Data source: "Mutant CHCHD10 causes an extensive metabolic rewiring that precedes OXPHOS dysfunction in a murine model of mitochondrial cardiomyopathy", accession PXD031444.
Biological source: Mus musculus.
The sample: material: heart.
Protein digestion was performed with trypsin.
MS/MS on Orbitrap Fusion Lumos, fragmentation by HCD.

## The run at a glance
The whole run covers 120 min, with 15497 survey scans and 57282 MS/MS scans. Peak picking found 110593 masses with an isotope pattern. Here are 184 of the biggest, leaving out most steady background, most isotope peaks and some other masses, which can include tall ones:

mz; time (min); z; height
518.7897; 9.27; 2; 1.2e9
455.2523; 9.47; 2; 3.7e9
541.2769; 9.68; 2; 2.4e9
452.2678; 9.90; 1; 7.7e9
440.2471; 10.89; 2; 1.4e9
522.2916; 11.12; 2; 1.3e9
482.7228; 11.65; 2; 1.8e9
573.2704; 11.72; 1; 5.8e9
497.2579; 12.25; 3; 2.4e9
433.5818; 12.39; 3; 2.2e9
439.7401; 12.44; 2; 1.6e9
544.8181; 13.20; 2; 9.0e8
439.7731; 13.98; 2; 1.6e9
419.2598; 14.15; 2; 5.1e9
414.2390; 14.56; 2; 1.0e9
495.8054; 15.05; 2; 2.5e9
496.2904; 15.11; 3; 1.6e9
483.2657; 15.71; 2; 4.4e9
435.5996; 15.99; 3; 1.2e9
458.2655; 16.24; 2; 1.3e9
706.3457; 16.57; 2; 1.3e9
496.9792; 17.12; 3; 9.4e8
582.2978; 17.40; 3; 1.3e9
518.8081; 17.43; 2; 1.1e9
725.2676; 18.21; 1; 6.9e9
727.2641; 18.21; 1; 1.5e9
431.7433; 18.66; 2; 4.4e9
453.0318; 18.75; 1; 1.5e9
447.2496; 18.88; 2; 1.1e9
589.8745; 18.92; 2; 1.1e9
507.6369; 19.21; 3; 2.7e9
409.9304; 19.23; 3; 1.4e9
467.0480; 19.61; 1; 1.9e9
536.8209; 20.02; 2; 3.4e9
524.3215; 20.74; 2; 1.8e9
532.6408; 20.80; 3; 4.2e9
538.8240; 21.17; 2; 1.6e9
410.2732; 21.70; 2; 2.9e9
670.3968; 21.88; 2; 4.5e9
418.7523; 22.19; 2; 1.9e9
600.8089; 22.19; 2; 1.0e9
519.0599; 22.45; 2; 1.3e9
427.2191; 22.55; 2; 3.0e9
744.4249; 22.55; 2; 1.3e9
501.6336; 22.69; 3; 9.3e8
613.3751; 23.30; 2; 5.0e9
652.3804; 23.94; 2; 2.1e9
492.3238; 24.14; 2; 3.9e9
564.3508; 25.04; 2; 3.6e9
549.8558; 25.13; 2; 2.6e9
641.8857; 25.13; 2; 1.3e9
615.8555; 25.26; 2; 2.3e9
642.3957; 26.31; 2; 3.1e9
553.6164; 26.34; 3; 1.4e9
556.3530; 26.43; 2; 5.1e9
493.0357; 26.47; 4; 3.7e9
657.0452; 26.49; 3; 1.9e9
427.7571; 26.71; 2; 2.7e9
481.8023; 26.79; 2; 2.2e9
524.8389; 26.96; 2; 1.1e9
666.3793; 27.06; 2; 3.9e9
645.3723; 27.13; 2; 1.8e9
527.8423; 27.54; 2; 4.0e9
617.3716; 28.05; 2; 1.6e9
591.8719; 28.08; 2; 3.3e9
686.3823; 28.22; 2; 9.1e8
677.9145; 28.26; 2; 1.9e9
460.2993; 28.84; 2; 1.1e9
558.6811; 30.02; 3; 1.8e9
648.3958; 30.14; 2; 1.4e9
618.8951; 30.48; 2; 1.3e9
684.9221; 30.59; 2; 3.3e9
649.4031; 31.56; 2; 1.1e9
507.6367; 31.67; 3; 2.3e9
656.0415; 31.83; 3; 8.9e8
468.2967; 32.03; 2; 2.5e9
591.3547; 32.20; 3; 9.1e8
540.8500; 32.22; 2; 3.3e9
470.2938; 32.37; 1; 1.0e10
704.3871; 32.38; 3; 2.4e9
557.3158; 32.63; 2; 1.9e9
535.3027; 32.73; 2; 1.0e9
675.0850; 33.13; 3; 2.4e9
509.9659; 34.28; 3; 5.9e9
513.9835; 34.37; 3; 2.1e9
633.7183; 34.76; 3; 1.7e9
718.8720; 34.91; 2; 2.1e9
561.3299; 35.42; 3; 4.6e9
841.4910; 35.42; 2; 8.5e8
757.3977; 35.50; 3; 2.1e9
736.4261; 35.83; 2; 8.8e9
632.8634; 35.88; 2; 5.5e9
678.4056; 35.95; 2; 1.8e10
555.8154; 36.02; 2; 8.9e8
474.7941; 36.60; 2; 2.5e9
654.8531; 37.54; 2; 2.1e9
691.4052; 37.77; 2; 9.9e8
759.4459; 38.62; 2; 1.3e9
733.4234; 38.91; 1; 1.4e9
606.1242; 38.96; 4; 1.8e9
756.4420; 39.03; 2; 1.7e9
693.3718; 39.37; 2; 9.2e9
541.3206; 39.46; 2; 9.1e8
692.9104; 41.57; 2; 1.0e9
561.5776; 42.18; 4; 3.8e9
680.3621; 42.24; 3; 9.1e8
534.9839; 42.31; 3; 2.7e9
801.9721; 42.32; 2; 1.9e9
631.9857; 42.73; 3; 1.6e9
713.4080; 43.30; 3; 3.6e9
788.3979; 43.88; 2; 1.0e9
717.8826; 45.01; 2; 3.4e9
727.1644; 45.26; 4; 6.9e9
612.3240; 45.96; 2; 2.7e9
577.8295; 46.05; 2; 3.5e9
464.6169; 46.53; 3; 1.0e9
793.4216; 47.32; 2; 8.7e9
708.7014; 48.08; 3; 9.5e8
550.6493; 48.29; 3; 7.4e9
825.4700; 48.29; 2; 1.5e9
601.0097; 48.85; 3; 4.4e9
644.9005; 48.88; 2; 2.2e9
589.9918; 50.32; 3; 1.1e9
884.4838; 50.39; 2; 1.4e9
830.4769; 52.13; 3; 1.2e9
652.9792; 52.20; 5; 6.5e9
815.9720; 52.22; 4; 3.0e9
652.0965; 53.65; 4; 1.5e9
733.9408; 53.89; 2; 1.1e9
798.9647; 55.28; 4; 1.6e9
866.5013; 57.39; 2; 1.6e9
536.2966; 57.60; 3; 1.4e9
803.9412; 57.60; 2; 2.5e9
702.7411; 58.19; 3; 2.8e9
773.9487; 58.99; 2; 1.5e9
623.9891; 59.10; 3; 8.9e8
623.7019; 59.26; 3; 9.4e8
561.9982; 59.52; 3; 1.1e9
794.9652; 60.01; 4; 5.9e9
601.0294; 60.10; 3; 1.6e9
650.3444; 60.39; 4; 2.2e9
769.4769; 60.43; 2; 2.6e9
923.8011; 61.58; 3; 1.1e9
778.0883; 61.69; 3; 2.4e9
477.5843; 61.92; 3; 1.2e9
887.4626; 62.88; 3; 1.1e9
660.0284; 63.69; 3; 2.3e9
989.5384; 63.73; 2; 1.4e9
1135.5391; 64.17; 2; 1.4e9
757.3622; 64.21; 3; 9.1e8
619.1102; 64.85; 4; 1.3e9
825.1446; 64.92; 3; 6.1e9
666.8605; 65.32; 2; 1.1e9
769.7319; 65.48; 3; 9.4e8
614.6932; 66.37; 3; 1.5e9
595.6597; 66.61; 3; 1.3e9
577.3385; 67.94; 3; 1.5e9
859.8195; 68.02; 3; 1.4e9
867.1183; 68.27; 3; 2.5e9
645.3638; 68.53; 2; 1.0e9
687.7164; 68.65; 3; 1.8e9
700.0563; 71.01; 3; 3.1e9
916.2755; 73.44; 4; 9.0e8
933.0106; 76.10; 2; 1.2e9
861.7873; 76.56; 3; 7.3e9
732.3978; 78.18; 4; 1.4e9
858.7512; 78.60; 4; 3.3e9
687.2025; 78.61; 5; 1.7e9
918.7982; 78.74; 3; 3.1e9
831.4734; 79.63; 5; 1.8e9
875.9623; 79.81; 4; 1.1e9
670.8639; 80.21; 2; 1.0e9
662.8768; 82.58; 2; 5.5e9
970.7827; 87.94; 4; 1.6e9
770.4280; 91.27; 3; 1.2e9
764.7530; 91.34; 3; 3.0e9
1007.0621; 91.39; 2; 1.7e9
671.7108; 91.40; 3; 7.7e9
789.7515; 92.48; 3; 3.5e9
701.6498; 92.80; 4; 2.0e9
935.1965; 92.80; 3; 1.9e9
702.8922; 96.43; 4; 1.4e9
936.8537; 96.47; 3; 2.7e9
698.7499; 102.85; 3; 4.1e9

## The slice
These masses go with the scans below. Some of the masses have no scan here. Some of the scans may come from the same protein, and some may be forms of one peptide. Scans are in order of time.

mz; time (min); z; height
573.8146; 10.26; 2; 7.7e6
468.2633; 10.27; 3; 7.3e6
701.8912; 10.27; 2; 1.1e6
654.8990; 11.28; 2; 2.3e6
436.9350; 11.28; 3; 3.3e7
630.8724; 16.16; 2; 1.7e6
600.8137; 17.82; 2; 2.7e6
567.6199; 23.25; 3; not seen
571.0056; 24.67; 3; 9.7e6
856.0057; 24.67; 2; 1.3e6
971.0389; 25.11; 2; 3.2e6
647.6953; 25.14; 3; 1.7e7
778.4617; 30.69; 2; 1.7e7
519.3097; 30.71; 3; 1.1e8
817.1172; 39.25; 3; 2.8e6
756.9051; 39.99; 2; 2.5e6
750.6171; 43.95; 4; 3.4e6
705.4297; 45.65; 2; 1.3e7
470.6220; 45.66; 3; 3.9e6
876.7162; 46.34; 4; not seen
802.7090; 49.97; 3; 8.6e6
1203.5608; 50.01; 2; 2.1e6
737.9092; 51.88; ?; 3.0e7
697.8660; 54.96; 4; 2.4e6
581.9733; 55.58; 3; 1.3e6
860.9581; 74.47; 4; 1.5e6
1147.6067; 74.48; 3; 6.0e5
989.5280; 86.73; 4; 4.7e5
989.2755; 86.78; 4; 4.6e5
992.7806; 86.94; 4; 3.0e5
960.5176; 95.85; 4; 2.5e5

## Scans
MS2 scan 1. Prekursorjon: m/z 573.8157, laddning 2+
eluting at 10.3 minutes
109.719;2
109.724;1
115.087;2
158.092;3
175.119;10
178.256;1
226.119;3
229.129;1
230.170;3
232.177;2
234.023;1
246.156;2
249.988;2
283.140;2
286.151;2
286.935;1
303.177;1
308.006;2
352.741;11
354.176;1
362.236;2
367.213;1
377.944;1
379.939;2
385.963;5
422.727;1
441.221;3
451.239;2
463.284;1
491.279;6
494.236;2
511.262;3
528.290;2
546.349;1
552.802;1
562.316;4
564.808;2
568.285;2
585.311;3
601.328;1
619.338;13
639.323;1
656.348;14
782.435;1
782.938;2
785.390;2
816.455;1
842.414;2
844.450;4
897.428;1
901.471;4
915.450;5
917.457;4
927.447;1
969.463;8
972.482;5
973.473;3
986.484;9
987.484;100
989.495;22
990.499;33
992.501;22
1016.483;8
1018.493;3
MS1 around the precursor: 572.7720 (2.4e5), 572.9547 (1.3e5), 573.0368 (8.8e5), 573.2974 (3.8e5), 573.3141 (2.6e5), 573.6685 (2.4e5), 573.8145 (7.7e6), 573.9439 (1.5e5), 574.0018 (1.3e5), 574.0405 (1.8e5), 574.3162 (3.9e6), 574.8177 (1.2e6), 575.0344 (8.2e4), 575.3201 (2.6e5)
Hits: {"[TMTpro]-GEAGPQGAR": 0.99}
Peaks accounted for: 175.119 = y1, 246.156 = y2, 303.177 = y3, 528.290 = y5, 585.311 = y6, 656.348 = y7, 785.390 = y8, 362.236 = b1, 491.279 = b2, 562.316 = b3, 619.338 = b4, 844.450 = b6, 901.471 = b7, 158.092 = y1-NH3, 229.129 = y2-NH3, 286.151 = y3-NH3, 511.262 = y5-NH3, 568.285 = y6-NH3, 639.323 = y7-NH3, 601.328 = b4-H2O, 463.284 = a2, 816.455 = a6, 564.808 = precursor-H2O++, 226.119 = AGP internal, 283.140 = GPQ internal, 354.176 = AGPQ internal

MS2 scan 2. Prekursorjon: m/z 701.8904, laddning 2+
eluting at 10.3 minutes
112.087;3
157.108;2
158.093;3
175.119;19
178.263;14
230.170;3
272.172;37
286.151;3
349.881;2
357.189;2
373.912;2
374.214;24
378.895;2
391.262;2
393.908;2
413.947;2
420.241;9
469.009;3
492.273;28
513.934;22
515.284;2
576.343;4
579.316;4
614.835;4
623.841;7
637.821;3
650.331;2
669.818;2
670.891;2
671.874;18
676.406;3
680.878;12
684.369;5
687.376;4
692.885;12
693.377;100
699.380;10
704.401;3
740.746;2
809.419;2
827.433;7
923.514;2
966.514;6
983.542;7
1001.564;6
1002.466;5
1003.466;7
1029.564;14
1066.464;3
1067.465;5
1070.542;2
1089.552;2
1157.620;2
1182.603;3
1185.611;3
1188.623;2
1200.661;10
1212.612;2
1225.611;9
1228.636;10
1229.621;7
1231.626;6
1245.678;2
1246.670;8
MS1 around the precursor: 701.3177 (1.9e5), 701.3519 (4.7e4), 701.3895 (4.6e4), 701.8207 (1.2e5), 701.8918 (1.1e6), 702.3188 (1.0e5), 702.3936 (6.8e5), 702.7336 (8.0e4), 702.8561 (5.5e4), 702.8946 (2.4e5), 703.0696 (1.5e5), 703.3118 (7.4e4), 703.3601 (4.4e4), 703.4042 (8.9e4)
Hits: {"[TMTpro]-DRQPVEAGAR": 0.99}
Peaks accounted for: 175.119 = y1, 374.214 = y4, 699.380 = y7, 827.433 = y8, 983.542 = y9, 492.273 = y9++, 420.241 = b1, 576.343 = b2, 704.401 = b3, 1029.564 = b6, 515.284 = b6++, 1157.620 = b8, 579.316 = b8++, 614.835 = b9++, 157.108 = y1-H2O, 158.093 = y1-NH3, 286.151 = y3-NH3, 357.189 = y4-NH3, 809.419 = y8-H2O, 966.514 = y9-NH3, 687.376 = b3-NH3, 676.406 = a3, 1001.564 = a6, 692.885 = precursor-H2O++, 693.377 = precursor-NH3++, 112.087 = R-NH3 immonium

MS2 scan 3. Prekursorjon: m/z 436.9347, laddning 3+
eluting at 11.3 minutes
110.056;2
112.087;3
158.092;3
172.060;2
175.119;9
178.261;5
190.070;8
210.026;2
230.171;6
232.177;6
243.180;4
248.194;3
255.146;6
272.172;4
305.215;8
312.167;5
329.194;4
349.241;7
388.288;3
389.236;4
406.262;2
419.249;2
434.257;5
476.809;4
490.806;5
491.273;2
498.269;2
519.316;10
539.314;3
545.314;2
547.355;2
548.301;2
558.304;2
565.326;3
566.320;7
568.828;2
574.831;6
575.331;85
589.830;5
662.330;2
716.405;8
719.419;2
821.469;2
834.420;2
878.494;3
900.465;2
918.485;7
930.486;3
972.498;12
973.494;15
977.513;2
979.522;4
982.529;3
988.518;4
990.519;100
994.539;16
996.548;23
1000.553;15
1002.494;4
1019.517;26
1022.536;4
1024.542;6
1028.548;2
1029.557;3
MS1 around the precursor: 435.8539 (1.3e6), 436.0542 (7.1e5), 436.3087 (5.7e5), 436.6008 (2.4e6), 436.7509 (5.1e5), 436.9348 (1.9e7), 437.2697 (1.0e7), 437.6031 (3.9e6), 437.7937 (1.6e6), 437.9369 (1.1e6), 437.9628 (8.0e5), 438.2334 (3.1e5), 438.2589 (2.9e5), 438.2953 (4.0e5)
Hits: {"[TMTpro]-EGGK[TMTpro]GPR": 0.90}
Peaks accounted for: 175.119 = y1, 272.172 = y2, 329.194 = y3, 434.257 = b1, 548.301 = b3, 490.806 = b4++, 519.316 = b5++, 158.092 = y1-NH3, 255.146 = y2-NH3, 312.167 = y3-NH3, 406.262 = a1, 112.087 = R-NH3 immonium, 305.215 = cleaved tag

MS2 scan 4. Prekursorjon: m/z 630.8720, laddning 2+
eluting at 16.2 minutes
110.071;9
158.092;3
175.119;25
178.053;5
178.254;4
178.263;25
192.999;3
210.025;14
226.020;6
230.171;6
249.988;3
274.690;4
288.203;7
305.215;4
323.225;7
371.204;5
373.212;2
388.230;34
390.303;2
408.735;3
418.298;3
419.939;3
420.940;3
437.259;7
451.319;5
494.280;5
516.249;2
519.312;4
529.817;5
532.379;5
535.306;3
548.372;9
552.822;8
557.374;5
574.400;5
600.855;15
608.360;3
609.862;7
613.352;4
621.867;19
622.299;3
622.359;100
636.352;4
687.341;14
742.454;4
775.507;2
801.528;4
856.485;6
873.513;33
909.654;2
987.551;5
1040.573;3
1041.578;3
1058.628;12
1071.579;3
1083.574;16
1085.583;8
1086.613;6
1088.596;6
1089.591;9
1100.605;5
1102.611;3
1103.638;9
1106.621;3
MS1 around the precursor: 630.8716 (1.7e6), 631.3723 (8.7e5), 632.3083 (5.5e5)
Hits: {"[TMTpro]-LRPSDNVR": 0.85}
Peaks accounted for: 175.119 = y1, 388.230 = y3, 687.341 = y6, 418.298 = b1, 574.400 = b2, 873.513 = b5, 437.259 = b5++, 987.551 = b6, 494.280 = b6++, 1086.613 = b7, 158.092 = y1-NH3, 371.204 = y3-NH3, 557.374 = b2-NH3, 856.485 = b5-NH3, 535.306 = b7-NH3++, 390.303 = a1, 1058.628 = a7, 621.867 = precursor-H2O++, 622.359 = precursor-NH3++, 305.215 = cleaved tag

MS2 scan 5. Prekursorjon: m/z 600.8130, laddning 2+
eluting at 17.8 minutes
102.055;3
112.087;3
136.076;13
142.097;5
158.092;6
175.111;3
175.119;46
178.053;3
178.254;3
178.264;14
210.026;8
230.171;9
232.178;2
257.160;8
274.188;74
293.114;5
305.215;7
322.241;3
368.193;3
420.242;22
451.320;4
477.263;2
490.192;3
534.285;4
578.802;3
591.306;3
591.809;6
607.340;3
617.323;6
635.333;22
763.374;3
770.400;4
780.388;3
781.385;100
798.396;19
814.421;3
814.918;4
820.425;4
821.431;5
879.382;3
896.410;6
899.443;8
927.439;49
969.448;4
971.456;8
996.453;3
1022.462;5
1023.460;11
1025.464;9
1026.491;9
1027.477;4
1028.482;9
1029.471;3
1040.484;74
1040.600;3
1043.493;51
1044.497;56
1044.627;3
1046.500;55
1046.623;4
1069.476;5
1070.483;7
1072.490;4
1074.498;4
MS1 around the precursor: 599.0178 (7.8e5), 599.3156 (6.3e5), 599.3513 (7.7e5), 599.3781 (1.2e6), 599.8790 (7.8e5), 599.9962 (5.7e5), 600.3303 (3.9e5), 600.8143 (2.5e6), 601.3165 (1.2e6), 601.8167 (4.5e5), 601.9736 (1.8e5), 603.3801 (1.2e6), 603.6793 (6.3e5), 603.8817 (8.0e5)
Hits: {"[TMTpro]-DGGTYEVR": 0.99}
Peaks accounted for: 175.119 = y1, 274.188 = y2, 781.385 = y7, 420.242 = b1, 477.263 = b2, 534.285 = b3, 635.333 = b4, 798.396 = b5, 927.439 = b6, 158.092 = y1-NH3, 257.160 = y2-NH3, 763.374 = y7-H2O, 617.323 = b4-H2O, 780.388 = b5-H2O, 607.340 = a4, 770.400 = a5, 899.443 = a6, 591.809 = precursor-H2O++, 293.114 = YE internal, 102.055 = E immonium, 112.087 = R-NH3 immonium, 136.076 = Y immonium, 305.215 = cleaved tag

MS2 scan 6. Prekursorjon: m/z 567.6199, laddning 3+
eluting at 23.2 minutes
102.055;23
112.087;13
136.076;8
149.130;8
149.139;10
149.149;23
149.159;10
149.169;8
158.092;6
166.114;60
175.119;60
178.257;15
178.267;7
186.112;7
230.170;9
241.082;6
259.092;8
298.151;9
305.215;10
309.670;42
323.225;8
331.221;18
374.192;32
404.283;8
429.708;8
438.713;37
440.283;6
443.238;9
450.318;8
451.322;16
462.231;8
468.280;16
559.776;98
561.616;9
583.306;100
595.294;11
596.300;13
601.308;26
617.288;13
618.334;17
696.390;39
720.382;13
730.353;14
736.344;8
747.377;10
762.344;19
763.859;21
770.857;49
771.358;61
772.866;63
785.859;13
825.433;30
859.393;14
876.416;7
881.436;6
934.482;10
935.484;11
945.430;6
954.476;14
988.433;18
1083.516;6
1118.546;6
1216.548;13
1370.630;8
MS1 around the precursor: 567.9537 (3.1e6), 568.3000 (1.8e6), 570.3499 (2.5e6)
Hits: {"[TMTpro]-YDIEEEGTERR": 0.99}
Peaks accounted for: 175.119 = y1, 331.221 = y2, 166.114 = y2++, 618.334 = y5, 309.670 = y5++, 747.377 = y6, 374.192 = y6++, 876.416 = y7, 438.713 = y7++, 1118.546 = y9, 559.776 = y9++, 617.288 = y10++, 468.280 = b1, 583.306 = b2, 696.390 = b3, 825.433 = b4, 954.476 = b5, 1083.516 = b6, 1370.630 = b9, 158.092 = y1-NH3, 443.238 = y3-NH3, 601.308 = y5-NH3, 730.353 = y6-NH3, 859.393 = y7-NH3, 429.708 = y7-H2O++, 988.433 = y8-NH3, 1216.548 = y10-NH3, 440.283 = a1, 561.616 = precursor-H2O+++, 241.082 = EE-H2O internal, 259.092 = EE internal, 102.055 = E immonium, 112.087 = R-NH3 immonium, 136.076 = Y immonium, 305.215 = cleaved tag

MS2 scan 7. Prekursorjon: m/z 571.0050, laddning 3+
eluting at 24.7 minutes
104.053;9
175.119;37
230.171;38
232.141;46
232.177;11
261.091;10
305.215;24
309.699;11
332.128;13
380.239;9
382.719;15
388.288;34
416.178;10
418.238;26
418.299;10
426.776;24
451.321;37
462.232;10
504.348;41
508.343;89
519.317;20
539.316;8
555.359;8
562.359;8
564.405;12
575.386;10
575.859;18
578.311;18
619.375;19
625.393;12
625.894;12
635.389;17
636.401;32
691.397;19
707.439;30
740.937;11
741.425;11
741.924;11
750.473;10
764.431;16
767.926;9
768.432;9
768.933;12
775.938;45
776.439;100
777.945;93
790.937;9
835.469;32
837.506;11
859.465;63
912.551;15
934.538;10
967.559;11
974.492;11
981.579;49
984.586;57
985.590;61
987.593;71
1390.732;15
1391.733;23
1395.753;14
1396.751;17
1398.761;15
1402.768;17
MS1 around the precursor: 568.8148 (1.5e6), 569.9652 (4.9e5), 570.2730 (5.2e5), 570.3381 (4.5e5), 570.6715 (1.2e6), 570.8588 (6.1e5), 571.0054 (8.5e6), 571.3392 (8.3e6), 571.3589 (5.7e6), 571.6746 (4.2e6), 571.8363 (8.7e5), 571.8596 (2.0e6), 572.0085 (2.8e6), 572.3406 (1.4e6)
Hits: {"[TMTpro]-K[TMTpro]DGQLVTEGR": 0.99}
Peaks accounted for: 175.119 = y1, 232.141 = y2, 462.232 = y4, 859.465 = y8, 974.492 = y9, 426.776 = b2++, 519.317 = b4++, 575.859 = b5++, 625.393 = b6++, 305.215 = cleaved tag, 625.894 = b6++ 13C

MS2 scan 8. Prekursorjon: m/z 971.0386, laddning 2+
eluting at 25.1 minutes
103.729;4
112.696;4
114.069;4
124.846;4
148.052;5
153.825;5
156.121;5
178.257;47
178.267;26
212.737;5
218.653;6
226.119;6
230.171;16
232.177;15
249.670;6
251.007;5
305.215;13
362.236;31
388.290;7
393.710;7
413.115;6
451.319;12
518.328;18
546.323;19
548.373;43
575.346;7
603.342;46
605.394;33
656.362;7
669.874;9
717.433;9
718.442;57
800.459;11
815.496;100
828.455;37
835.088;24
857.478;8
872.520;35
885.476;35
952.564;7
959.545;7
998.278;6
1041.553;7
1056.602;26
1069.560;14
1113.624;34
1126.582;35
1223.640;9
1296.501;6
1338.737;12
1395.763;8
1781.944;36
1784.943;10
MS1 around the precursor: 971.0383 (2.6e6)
Hits: {"[TMTpro]-GPSGPQGPSGPP[Oxidation]GPK[TMTpro]": 0.90}
Peaks accounted for: 451.319 = y1, 548.373 = y2, 605.394 = y3, 718.442 = y4, 815.496 = y5, 872.520 = y6, 959.545 = y7, 1056.602 = y8, 1113.624 = y9, 1338.737 = y11, 669.874 = y11++, 1395.763 = y12, 362.236 = b1, 546.323 = b3, 603.342 = b4, 828.455 = b6, 885.476 = b7, 1069.560 = b9, 1126.582 = b10, 1223.640 = b11, 518.328 = a3, 575.346 = a4, 800.459 = a6, 857.478 = a7, 226.119 = PQ internal, 305.215 = cleaved tag

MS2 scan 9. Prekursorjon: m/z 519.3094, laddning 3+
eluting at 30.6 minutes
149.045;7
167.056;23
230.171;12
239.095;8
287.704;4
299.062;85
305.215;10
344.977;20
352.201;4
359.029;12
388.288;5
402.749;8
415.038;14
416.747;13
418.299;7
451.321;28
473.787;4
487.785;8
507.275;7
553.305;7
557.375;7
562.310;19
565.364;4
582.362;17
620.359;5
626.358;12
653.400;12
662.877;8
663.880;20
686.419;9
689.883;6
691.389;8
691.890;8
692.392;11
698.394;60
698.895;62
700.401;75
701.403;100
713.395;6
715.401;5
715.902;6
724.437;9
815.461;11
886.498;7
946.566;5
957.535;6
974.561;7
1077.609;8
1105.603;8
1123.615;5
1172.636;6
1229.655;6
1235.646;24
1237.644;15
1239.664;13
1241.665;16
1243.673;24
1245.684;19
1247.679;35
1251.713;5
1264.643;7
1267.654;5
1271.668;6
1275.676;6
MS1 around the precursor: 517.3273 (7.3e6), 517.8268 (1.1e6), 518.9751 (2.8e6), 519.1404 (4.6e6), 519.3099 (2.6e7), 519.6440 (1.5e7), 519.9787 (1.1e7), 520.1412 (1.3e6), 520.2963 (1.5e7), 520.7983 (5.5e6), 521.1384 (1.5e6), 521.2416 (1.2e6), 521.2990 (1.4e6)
Hits: {"[TMTpro]-LREEAAMK[TMTpro]": 0.99}
Peaks accounted for: 451.321 = y1, 582.362 = y2, 653.400 = y3, 724.437 = y4, 418.299 = b1, 287.704 = b2++, 416.747 = b4++, 974.561 = b6, 487.785 = b6++, 1105.603 = b7, 553.305 = b7++, 557.375 = b2-NH3, 686.419 = b3-NH3, 815.461 = b4-NH3, 886.498 = b5-NH3, 957.535 = b6-NH3, 946.566 = a6, 1077.609 = a7, 305.215 = cleaved tag

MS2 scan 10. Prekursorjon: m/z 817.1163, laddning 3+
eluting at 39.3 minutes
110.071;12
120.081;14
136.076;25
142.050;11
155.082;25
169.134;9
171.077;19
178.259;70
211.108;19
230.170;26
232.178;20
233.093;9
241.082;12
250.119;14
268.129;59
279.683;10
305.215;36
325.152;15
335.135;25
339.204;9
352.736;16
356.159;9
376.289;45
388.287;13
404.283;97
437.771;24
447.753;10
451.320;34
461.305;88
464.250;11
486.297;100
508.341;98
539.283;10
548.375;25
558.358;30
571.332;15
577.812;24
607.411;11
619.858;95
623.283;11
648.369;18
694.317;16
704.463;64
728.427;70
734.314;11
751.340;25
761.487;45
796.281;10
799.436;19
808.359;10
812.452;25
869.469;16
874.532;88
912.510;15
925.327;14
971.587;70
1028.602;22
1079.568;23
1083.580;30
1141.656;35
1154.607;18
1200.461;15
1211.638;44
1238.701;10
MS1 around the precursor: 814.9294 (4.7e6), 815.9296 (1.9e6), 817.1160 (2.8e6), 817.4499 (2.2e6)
Hits: {"[TMTpro]-VGPP[Oxidation]GPSGNAGPP[Oxidation]GPP[Oxidation]GPVGK[TMTpro]": 0.75}
Peaks accounted for: 451.320 = y1, 508.341 = y2, 607.411 = y3, 704.463 = y4, 352.736 = y4++, 761.487 = y5, 874.532 = y6, 437.771 = y6++, 971.587 = y7, 486.297 = y7++, 1028.602 = y8, 1141.656 = y9, 571.332 = y9++, 1238.701 = y10, 619.858 = y10++, 648.369 = y11++, 404.283 = b1, 461.305 = b2, 558.358 = b3, 728.427 = b5, 912.510 = b7, 1083.580 = b9, 1154.607 = b10, 1211.638 = b11, 376.289 = a1, 155.082 = GP internal, 171.077 = P[Oxidation]G internal, 211.108 = PP[Oxidation] internal, 268.129 = GPP[Oxidation] internal, 325.152 = GPP[Oxidation]G internal, 356.159 = PSGN internal, 464.250 = PP[Oxidation]GPV internal, 305.215 = cleaved tag

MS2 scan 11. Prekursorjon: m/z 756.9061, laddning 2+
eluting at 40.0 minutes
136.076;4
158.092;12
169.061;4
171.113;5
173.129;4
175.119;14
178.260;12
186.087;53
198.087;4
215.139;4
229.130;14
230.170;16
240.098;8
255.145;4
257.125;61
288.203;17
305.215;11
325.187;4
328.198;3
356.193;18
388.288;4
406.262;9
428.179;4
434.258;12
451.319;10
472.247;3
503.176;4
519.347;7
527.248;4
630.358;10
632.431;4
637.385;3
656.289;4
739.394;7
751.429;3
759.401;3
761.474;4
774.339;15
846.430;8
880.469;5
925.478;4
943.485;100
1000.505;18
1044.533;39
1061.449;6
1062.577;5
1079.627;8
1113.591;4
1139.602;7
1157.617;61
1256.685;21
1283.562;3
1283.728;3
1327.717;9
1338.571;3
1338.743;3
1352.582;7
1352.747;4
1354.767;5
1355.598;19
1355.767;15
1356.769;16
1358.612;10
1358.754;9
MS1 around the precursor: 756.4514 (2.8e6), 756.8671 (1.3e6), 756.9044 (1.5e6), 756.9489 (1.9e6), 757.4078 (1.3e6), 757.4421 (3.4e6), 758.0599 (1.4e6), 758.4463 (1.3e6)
Hits: {"NAAVLTPSENVEIR": 0.99}
Peaks accounted for: 175.119 = y1, 288.203 = y2, 630.358 = y5, 759.401 = y6, 846.430 = y7, 943.485 = y8, 472.247 = y8++, 1044.533 = y9, 1157.617 = y10, 1256.685 = y11, 1327.717 = y12, 186.087 = b2, 257.125 = b3, 356.193 = b4, 925.478 = y8-H2O, 1139.602 = y10-H2O, 169.061 = b2-NH3, 240.098 = b3-NH3, 158.092 = a2, 229.130 = a3, 328.198 = a4, 171.113 = AV internal, 215.139 = LT internal, 428.179 = PSEN internal, 527.248 = PSENV internal, 656.289 = PSENVE internal

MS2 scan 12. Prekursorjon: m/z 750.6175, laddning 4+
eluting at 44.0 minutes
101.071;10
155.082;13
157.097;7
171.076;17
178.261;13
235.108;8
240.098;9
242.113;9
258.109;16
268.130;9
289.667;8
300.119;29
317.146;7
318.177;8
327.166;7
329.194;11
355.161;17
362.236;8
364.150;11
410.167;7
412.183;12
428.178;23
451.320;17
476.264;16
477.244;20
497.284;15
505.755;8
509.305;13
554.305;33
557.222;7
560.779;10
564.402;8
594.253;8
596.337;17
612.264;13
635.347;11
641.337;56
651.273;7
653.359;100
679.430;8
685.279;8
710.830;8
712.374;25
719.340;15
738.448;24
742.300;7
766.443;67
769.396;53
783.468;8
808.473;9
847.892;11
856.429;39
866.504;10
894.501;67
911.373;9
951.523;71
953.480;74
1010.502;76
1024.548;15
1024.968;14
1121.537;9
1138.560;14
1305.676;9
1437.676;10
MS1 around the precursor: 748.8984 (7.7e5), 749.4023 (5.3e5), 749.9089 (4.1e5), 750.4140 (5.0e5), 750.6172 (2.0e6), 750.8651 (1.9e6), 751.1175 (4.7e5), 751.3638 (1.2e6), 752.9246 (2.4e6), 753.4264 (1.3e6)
Hits: {"[TMTpro]-GFSGLQGPP[Oxidation]GSP[Oxidation]GSP[Oxidation]GEQGPSGASGPAGPR": 0.65}
Peaks accounted for: 329.194 = y3, 497.284 = y5, 554.305 = y6, 641.337 = y7, 712.374 = y8, 769.396 = y9, 856.429 = y10, 953.480 = y11, 477.244 = y11++, 1010.502 = y12, 505.755 = y12++, 1138.560 = y13, 1437.676 = y16, 719.340 = y16++, 847.892 = y19++, 1024.968 = y23++, 362.236 = b1, 509.305 = b2, 596.337 = b3, 653.359 = b4, 766.443 = b5, 894.501 = b6, 951.523 = b7, 1305.676 = b11, 1121.537 = y13-NH3, 560.779 = y13-H2O++, 710.830 = y16-NH3++, 635.347 = b4-H2O, 738.448 = a5, 866.504 = a6, 155.082 = GP internal, 171.076 = P[Oxidation]G internal, 235.108 = FS internal, 240.098 = EQ-H2O internal, 242.113 = GPS internal, 258.109 = EQ internal, 268.130 = GPP[Oxidation] internal, 300.119 = P[Oxidation]GE internal, 355.161 = PP[Oxidation]GS internal, 412.183 = EQGP internal, 428.178 = P[Oxidation]GEQ internal, 557.222 = P[Oxidation]GSP[Oxidation]GE internal, 101.071 = Q immonium

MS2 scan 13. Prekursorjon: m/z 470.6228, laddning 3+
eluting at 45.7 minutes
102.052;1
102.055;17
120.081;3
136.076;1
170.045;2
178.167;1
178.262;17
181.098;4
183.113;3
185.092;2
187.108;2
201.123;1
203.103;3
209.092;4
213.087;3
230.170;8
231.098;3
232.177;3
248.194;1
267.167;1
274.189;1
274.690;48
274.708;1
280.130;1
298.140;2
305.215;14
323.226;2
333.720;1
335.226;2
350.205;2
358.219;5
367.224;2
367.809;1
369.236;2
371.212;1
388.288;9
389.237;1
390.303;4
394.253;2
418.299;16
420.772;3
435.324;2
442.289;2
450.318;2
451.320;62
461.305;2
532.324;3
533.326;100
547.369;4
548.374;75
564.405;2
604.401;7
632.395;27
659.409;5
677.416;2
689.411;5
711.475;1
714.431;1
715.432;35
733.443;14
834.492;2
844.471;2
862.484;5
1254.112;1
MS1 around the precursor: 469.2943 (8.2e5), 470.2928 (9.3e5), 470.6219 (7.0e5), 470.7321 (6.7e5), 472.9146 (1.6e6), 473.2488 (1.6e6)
Hits: {"[TMTpro]-LDVTEPK[TMTpro]": 0.99}
Peaks accounted for: 451.320 = y1, 548.374 = y2, 274.690 = y2++, 677.416 = y3, 418.299 = b1, 533.326 = b2, 632.395 = b3, 733.443 = b4, 862.484 = b5, 659.409 = y3-H2O, 715.432 = b4-H2O, 844.471 = b5-H2O, 390.303 = a1, 604.401 = a3, 834.492 = a5, 183.113 = VT-H2O internal, 201.123 = VT internal, 203.103 = TE-CO internal, 213.087 = TE-H2O internal, 231.098 = TE internal, 102.055 = E immonium, 305.215 = cleaved tag

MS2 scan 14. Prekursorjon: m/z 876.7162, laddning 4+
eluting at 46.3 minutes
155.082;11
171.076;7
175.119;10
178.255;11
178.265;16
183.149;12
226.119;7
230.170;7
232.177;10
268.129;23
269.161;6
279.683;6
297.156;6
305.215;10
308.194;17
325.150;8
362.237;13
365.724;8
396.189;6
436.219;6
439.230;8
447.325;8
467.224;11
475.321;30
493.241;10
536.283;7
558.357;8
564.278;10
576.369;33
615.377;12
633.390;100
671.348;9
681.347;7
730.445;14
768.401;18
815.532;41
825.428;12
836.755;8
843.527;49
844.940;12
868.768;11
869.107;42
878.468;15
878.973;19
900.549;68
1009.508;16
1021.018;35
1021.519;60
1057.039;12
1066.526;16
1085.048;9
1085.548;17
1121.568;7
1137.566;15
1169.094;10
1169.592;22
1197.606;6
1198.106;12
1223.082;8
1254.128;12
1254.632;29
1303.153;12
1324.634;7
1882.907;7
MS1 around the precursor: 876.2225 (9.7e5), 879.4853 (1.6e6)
Hits: {"[TMTpro]-GLTGPIGPP[Oxidation]GPAGAP[Oxidation]GDK[TMTpro]GEAGPSGPP[Oxidation]GPTGAR": 0.65}
Peaks accounted for: 175.119 = y1, 671.348 = y7, 768.401 = y8, 825.428 = y9, 1009.508 = y11, 1066.526 = y12, 1137.566 = y13, 878.468 = y16++, 1021.018 = y19++, 1085.048 = y21++, 1169.094 = y23++, 1197.606 = y24++, 1254.128 = y25++, 868.768 = y26+++, 362.237 = b1, 475.321 = b2, 576.369 = b3, 633.390 = b4, 730.445 = b5, 843.527 = b6, 900.549 = b7, 558.357 = b3-H2O, 615.377 = b4-H2O, 447.325 = a2, 815.532 = a6, 155.082 = GP internal, 171.076 = P[Oxidation]G internal, 226.119 = GPA internal, 268.129 = GPP[Oxidation] internal, 297.156 = PAGA internal, 325.150 = GPP[Oxidation]G internal, 396.189 = P[Oxidation]GPAG internal, 436.219 = PP[Oxidation]GPA internal, 467.224 = P[Oxidation]GPAGA internal, 493.241 = PP[Oxidation]GPAG internal, 305.215 = cleaved tag, 878.973 = y16++ 13C, 1021.519 = y19++ 13C, 1085.548 = y21++ 13C, 1169.592 = y23++ 13C, 1198.106 = y24++ 13C, 1254.632 = y25++ 13C

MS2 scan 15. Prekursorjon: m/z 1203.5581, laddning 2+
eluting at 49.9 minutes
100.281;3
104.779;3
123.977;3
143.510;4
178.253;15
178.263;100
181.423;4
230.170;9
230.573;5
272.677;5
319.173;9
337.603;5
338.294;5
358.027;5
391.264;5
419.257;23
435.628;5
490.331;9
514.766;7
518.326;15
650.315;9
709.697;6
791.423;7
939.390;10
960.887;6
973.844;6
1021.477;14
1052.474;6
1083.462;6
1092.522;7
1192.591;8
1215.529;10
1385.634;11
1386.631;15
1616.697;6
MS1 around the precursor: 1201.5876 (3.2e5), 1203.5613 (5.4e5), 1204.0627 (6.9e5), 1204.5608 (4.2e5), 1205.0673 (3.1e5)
Hits: {"[TMTpro]-NVSADDDAVYIC[Carbamidomethyl]ETTEGSR": 0.99}
Peaks accounted for: 319.173 = y3, 650.315 = y6, 939.390 = y8, 1052.474 = y9, 1215.529 = y10, 1385.634 = y12, 419.257 = b1, 518.326 = b2, 791.423 = b5, 1021.477 = b7, 1092.522 = b8, 391.264 = a1, 490.331 = a2, 1386.631 = y12 13C

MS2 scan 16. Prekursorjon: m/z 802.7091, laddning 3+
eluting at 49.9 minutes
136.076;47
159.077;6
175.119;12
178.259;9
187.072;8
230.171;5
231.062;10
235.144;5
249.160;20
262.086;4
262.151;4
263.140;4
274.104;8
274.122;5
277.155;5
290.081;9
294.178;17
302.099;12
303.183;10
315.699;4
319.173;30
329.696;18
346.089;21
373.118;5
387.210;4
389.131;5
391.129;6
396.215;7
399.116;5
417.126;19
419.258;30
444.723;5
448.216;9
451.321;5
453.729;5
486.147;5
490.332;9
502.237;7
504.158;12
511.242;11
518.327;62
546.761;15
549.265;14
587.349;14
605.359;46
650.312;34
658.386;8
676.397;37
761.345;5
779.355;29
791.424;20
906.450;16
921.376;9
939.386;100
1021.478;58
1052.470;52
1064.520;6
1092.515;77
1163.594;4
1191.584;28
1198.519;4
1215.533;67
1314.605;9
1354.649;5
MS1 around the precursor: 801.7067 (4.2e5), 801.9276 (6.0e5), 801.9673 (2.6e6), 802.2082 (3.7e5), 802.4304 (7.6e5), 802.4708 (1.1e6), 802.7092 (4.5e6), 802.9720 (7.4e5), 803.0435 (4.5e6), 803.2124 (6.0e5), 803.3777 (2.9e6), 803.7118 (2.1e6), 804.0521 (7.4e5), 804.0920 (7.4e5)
The same neutral mass as scan 15, in a different charge state and at about the same time. Recurring here: that scan's b5, b7, b8, y3, y6, y8, y9 and y10.
Hits: {"[TMTpro]-NVSADDDAVYIC[Carbamidomethyl]ETTEGSR": 0.99}
Peaks accounted for: 175.119 = y1, 262.151 = y2, 319.173 = y3, 448.216 = y4, 549.265 = y5, 650.312 = y6, 779.355 = y7, 939.386 = y8, 1052.470 = y9, 1215.533 = y10, 1314.605 = y11, 419.258 = b1, 518.327 = b2, 605.359 = b3, 676.397 = b4, 791.424 = b5, 906.450 = b6, 1021.478 = b7, 1092.515 = b8, 1191.584 = b9, 1354.649 = b10, 761.345 = y7-H2O, 921.376 = y8-H2O, 587.349 = b3-H2O, 658.386 = b4-H2O, 490.332 = a2, 1064.520 = a8, 1163.594 = a9, 159.077 = SA internal, 187.072 = AD internal, 231.062 = DD internal, 235.144 = VY-CO internal, 249.160 = YI-CO internal, 262.086 = C[Carbamidomethyl]E-CO internal, 263.140 = VY internal, 274.104 = SAD internal, 274.122 = IC[Carbamidomethyl] internal, 277.155 = YI internal, 290.081 = C[Carbamidomethyl]E internal, 302.099 = ADD internal, 346.089 = DDD internal, 373.118 = C[Carbamidomethyl]ET-H2O internal, 389.131 = SADD internal, 391.129 = C[Carbamidomethyl]ET internal, 417.126 = ADDD internal, 136.076 = Y immonium

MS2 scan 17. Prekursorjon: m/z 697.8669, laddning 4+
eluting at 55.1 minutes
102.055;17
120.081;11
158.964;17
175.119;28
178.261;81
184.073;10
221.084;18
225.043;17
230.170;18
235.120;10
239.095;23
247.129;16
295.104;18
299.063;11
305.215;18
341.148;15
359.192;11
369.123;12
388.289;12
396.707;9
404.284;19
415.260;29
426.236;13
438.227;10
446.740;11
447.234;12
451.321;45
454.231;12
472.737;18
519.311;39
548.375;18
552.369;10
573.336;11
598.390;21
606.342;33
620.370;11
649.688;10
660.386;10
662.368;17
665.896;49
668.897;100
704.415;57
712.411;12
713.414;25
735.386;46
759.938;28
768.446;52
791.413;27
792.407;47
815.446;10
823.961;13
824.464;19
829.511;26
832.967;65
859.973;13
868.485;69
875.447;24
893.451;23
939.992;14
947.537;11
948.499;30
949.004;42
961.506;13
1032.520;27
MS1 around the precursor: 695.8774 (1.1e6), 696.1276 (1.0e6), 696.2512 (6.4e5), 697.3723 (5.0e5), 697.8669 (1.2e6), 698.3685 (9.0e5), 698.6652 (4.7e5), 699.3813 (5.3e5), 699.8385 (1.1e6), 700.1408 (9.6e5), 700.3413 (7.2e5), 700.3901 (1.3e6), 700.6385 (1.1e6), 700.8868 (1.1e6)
Hits: {"[TMTpro]-VDSEGTC[Carbamidomethyl]AEQAPHFLLRPTSIR": 0.99}
Peaks accounted for: 175.119 = y1, 573.336 = y5, 620.370 = y10++, 668.897 = y11++, 704.415 = y12++, 768.446 = y13++, 832.967 = y14++, 868.485 = y15++, 948.499 = y16++, 404.284 = b1, 519.311 = b2, 606.342 = b3, 735.386 = b4, 792.407 = b5, 893.451 = b6, 712.411 = y6-NH3, 660.386 = y11-NH3++, 759.938 = y13-NH3++, 823.961 = y14-H2O++, 859.973 = y15-NH3++, 939.992 = y16-NH3++, 875.447 = b6-H2O, 235.120 = PH internal, 102.055 = E immonium, 120.081 = F immonium, 305.215 = cleaved tag, 824.464 = y14-H2O++ 13C, 949.004 = y16++ 13C

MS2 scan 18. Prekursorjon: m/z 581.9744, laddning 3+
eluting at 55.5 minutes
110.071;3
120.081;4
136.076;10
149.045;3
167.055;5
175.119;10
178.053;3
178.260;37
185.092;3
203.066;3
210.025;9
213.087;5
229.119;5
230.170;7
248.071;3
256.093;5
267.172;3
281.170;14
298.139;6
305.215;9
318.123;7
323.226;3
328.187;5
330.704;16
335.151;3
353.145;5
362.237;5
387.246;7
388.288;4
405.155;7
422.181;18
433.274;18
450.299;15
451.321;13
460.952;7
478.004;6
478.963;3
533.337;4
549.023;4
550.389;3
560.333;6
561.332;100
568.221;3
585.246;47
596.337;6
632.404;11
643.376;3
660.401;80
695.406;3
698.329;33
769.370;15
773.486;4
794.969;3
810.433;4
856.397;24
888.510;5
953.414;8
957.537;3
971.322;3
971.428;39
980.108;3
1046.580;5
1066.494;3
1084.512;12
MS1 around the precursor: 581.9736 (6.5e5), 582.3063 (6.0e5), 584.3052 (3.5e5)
Hits: {"[TMTpro]-GAQVLDSAIYSC[Carbamidomethyl]R": 0.99}
Peaks accounted for: 175.119 = y1, 335.151 = y2, 422.181 = y3, 585.246 = y4, 698.329 = y5, 769.370 = y6, 856.397 = y7, 971.428 = y8, 1084.512 = y9, 362.237 = b1, 433.274 = b2, 561.332 = b3, 660.401 = b4, 773.486 = b5, 888.510 = b6, 1046.580 = b8, 318.123 = y2-NH3, 405.155 = y3-NH3, 568.221 = y4-NH3, 953.414 = y8-H2O, 1066.494 = y9-H2O, 643.376 = b4-NH3, 957.537 = b7-H2O, 533.337 = a3, 632.404 = a4, 203.066 = DS internal, 229.119 = LD internal, 248.071 = SC[Carbamidomethyl] internal, 328.187 = VLD internal, 136.076 = Y immonium, 305.215 = cleaved tag

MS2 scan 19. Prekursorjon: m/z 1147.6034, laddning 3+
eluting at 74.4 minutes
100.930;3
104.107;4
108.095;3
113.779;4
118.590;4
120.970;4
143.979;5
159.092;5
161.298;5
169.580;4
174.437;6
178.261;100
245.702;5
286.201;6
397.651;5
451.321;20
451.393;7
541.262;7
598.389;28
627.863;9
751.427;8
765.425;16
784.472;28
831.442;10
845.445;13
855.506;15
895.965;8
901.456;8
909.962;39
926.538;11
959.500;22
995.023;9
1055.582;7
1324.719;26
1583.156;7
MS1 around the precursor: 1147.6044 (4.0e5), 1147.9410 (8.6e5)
Hits: {"[TMTpro]-EK[TMTpro]ESATFQC[Carbamidomethyl]EVAQPATEAAWFK[TMTpro]": 0.99}
Peaks accounted for: 451.321 = y1, 598.389 = y2, 784.472 = y3, 855.506 = y4, 926.538 = y5, 1055.582 = y6, 1324.719 = y9, 627.863 = b6++, 765.425 = b8++, 845.445 = b9++, 909.962 = b10++, 959.500 = b11++, 995.023 = b12++, 901.456 = b10-NH3++, 541.262 = PATEAA internal, 159.092 = W immonium

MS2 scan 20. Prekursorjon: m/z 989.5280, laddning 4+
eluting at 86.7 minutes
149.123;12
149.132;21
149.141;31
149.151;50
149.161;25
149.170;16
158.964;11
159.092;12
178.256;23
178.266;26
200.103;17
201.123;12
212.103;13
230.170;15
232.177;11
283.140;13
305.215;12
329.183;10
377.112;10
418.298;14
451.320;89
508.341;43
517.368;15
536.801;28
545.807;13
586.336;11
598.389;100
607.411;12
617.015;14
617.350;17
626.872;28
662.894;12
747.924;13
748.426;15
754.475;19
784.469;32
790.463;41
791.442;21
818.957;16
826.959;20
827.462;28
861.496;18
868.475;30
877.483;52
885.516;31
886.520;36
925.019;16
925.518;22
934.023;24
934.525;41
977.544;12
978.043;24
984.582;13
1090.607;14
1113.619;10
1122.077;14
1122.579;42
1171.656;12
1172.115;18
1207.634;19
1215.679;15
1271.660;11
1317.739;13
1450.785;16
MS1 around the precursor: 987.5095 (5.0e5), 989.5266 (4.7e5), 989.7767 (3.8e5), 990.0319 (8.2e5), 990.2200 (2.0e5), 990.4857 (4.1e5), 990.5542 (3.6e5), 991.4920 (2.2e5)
Hits: {"[TMTpro]-SEVK[TMTpro]AEAGNSATLSC[Carbamidomethyl]EVAQAQTEVTWFK[TMTpro] as its M+1 isotope": 0.95}
Peaks accounted for: 451.320 = y1, 598.389 = y2, 784.469 = y3, 885.516 = y4, 984.582 = y5, 1113.619 = y6, 626.872 = b6++, 747.924 = b9++, 791.442 = b10++, 826.959 = b11++, 877.483 = b12++, 934.023 = b13++, 977.544 = b14++, 1122.077 = b16++, 925.019 = b13-H2O++, 925.518 = b13-NH3++, 377.112 = SC[Carbamidomethyl]E internal, 159.092 = W immonium, 305.215 = cleaved tag, 748.426 = b9++ 13C, 827.462 = b11++ 13C, 886.520 = y4 13C, 934.525 = b13++ 13C, 978.043 = b14++ 13C, 1122.579 = b16++ 13C

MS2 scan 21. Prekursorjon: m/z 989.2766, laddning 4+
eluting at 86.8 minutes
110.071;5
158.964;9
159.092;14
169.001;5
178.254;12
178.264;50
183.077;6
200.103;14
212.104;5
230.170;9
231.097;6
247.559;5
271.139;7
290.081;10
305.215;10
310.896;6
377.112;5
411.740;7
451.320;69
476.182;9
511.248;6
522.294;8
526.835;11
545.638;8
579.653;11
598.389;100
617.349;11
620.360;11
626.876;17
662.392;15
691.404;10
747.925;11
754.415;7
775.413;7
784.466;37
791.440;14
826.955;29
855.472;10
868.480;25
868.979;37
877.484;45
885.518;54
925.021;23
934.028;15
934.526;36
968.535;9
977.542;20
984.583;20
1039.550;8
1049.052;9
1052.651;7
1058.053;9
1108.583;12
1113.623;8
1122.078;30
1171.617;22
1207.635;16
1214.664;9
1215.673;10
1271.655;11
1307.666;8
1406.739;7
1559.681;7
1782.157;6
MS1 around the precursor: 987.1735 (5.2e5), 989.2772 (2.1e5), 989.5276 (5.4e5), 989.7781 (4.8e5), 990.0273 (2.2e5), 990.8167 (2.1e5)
Hits: {"[TMTpro]-SEVK[TMTpro]AEAGNSATLSC[Carbamidomethyl]EVAQAQTEVTWFK[TMTpro]": 0.99}
Peaks accounted for: 451.320 = y1, 598.389 = y2, 784.466 = y3, 885.518 = y4, 984.583 = y5, 1113.623 = y6, 1214.664 = y7, 620.360 = b3, 1052.651 = b4, 526.835 = b4++, 626.876 = b6++, 662.392 = b7++, 747.925 = b9++, 791.440 = b10++, 826.955 = b11++, 877.484 = b12++, 934.028 = b13++, 977.542 = b14++, 1122.078 = b16++, 1171.617 = b17++, 868.480 = y4-NH3, 868.979 = b12-NH3++, 925.021 = b13-H2O++, 968.535 = b14-H2O++, 1049.052 = b15-NH3++, 200.103 = AQ internal, 231.097 = TE internal, 271.139 = AQA internal, 290.081 = C[Carbamidomethyl]E internal, 377.112 = SC[Carbamidomethyl]E internal, 476.182 = SC[Carbamidomethyl]EV internal, 159.092 = W immonium, 305.215 = cleaved tag, 1215.673 = y7 13C

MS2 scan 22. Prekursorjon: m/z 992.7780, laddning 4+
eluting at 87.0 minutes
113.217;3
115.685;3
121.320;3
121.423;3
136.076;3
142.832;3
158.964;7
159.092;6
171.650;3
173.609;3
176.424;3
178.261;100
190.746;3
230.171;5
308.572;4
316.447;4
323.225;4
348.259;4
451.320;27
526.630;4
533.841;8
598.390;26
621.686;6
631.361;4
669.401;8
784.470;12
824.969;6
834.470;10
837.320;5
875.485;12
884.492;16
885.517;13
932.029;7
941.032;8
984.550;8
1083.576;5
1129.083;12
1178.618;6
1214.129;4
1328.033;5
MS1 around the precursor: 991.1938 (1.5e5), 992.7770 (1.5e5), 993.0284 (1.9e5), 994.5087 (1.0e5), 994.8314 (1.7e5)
Hits: {"[TMTpro]-TEVK[TMTpro]AEAGNSATLSC[Carbamidomethyl]EVAQAQTEVTWFK[TMTpro]": 0.90}
Peaks accounted for: 451.320 = y1, 598.390 = y2, 784.470 = y3, 885.517 = y4, 533.841 = b4++, 669.401 = b7++, 884.492 = b12++, 941.032 = b13++, 984.550 = b14++, 1129.083 = b16++, 1178.618 = b17++, 1214.129 = b18++, 824.969 = b11-H2O++, 875.485 = b12-H2O++, 932.029 = b13-H2O++, 159.092 = W immonium

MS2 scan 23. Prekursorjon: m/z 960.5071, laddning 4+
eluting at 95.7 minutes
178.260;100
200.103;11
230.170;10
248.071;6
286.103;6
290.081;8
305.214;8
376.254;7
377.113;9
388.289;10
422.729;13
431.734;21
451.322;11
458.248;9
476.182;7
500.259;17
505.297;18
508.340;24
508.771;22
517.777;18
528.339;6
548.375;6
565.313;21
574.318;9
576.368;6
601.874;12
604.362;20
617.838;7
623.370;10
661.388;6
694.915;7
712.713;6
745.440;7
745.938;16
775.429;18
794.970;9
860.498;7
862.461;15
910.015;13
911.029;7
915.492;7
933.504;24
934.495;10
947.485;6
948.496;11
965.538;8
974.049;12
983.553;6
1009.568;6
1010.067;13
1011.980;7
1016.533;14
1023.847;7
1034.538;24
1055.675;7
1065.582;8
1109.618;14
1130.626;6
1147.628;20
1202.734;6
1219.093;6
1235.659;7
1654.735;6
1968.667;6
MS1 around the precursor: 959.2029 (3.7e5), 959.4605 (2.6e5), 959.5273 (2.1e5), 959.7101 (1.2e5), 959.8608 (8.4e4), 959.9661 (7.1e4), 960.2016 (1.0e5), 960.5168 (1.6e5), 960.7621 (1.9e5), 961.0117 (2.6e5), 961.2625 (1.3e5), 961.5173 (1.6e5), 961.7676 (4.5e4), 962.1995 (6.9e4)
Hits: {"[TMTpro]-AEVGNSATLSC[Carbamidomethyl]EVAQAQTEVTWFK[TMTpro]DGK[TMTpro]": 0.99}
Peaks accounted for: 451.322 = y1, 508.340 = y2, 623.370 = y3, 1055.675 = y4, 528.339 = y4++, 1202.734 = y5, 601.874 = y5++, 694.915 = y6++, 745.440 = y7++, 794.970 = y8++, 910.015 = y10++, 974.049 = y11++, 1009.568 = y12++, 376.254 = b1, 505.297 = b2, 604.362 = b3, 661.388 = b4, 775.429 = b5, 862.461 = b6, 933.504 = b7, 1034.538 = b8, 1147.628 = b9, 965.538 = y11-NH3++, 915.492 = b7-H2O, 1016.533 = b8-H2O, 576.368 = a3, 200.103 = AQ internal, 248.071 = SC[Carbamidomethyl] internal, 290.081 = C[Carbamidomethyl]E internal, 377.113 = SC[Carbamidomethyl]E internal, 476.182 = SC[Carbamidomethyl]EV internal, 305.214 = cleaved tag, 1010.067 = y12++ 13C

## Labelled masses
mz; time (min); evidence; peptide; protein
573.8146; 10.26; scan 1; [TMTpro]-GEAGPQGAR; Col1a1
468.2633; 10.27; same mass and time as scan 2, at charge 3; [TMTpro]-DRQPVEAGAR; Obscn
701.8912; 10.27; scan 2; [TMTpro]-DRQPVEAGAR; Obscn
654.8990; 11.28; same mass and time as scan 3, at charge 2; [TMTpro]-EGGK[TMTpro]GPR; Col1a1
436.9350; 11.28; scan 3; [TMTpro]-EGGK[TMTpro]GPR; Col1a1
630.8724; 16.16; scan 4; [TMTpro]-LRPSDNVR; a variant or close relative of Obscn
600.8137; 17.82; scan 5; [TMTpro]-DGGTYEVR; Obscn
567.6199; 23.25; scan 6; [TMTpro]-YDIEEEGTERR; Obscn
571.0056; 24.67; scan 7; [TMTpro]-K[TMTpro]DGQLVTEGR; Obscn
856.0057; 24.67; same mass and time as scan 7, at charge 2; [TMTpro]-K[TMTpro]DGQLVTEGR; Obscn
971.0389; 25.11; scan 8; [TMTpro]-GPSGPQGPSGPP[Oxidation]GPK[TMTpro]; Col1a1
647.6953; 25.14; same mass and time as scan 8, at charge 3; [TMTpro]-GPSGPQGPSGPP[Oxidation]GPK[TMTpro]; Col1a1
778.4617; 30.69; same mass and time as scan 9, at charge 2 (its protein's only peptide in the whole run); [TMTpro]-LREEAAMK[TMTpro]; Fam162a (rests on one peptide)
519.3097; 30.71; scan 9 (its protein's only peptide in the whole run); [TMTpro]-LREEAAMK[TMTpro]; Fam162a (rests on one peptide)
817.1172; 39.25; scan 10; [TMTpro]-VGPP[Oxidation]GPSGNAGPP[Oxidation]GPP[Oxidation]GPVGK[TMTpro] (uncertain); Col1a1, if the peptide is right
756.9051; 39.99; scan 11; NAAVLTPSENVEIR; Obscn
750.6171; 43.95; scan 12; [TMTpro]-GFSGLQGPP[Oxidation]GSP[Oxidation]GSP[Oxidation]GEQGPSGASGPAGPR (uncertain); Col1a1, if the peptide is right
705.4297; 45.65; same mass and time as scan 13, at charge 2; [TMTpro]-LDVTEPK[TMTpro]; Obscn
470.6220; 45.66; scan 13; [TMTpro]-LDVTEPK[TMTpro]; Obscn
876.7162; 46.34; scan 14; [TMTpro]-GLTGPIGPP[Oxidation]GPAGAP[Oxidation]GDK[TMTpro]GEAGPSGPP[Oxidation]GPTGAR (uncertain); Col1a1, if the peptide is right
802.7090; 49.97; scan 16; [TMTpro]-NVSADDDAVYIC[Carbamidomethyl]ETTEGSR; Obscn
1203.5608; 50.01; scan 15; [TMTpro]-NVSADDDAVYIC[Carbamidomethyl]ETTEGSR; Obscn
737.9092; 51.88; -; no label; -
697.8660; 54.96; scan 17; [TMTpro]-VDSEGTC[Carbamidomethyl]AEQAPHFLLRPTSIR; Obscn
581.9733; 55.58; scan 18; [TMTpro]-GAQVLDSAIYSC[Carbamidomethyl]R; Obscn
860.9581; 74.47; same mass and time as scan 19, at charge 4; [TMTpro]-EK[TMTpro]ESATFQC[Carbamidomethyl]EVAQPATEAAWFK[TMTpro]; Obscn
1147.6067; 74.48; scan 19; [TMTpro]-EK[TMTpro]ESATFQC[Carbamidomethyl]EVAQPATEAAWFK[TMTpro]; Obscn
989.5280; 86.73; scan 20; [TMTpro]-SEVK[TMTpro]AEAGNSATLSC[Carbamidomethyl]EVAQAQTEVTWFK[TMTpro] as its M+1 isotope; Obscn
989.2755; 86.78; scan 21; [TMTpro]-SEVK[TMTpro]AEAGNSATLSC[Carbamidomethyl]EVAQAQTEVTWFK[TMTpro]; Obscn
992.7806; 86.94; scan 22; [TMTpro]-TEVK[TMTpro]AEAGNSATLSC[Carbamidomethyl]EVAQAQTEVTWFK[TMTpro]; Obscn
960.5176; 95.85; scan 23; [TMTpro]-AEVGNSATLSC[Carbamidomethyl]EVAQAQTEVTWFK[TMTpro]DGK[TMTpro]; Obscn

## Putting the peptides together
- Scans 1, 3 and 8: 3 peptides of Collagen alpha-1(I) chain (Col1a1, P11087). These scans cover residues 342-350, 405-419 and 893-899 of its 1453 residues. Scans 10, 12 and 14 may belong here too.
- Scans 2, 4, 5, 6, 7, 11, 13, 15, 16, 17, 18, 19, 20, 21, 22 and 23: 14 peptides of Obscurin (Obscn, A2AAJ9) or of its close relatives.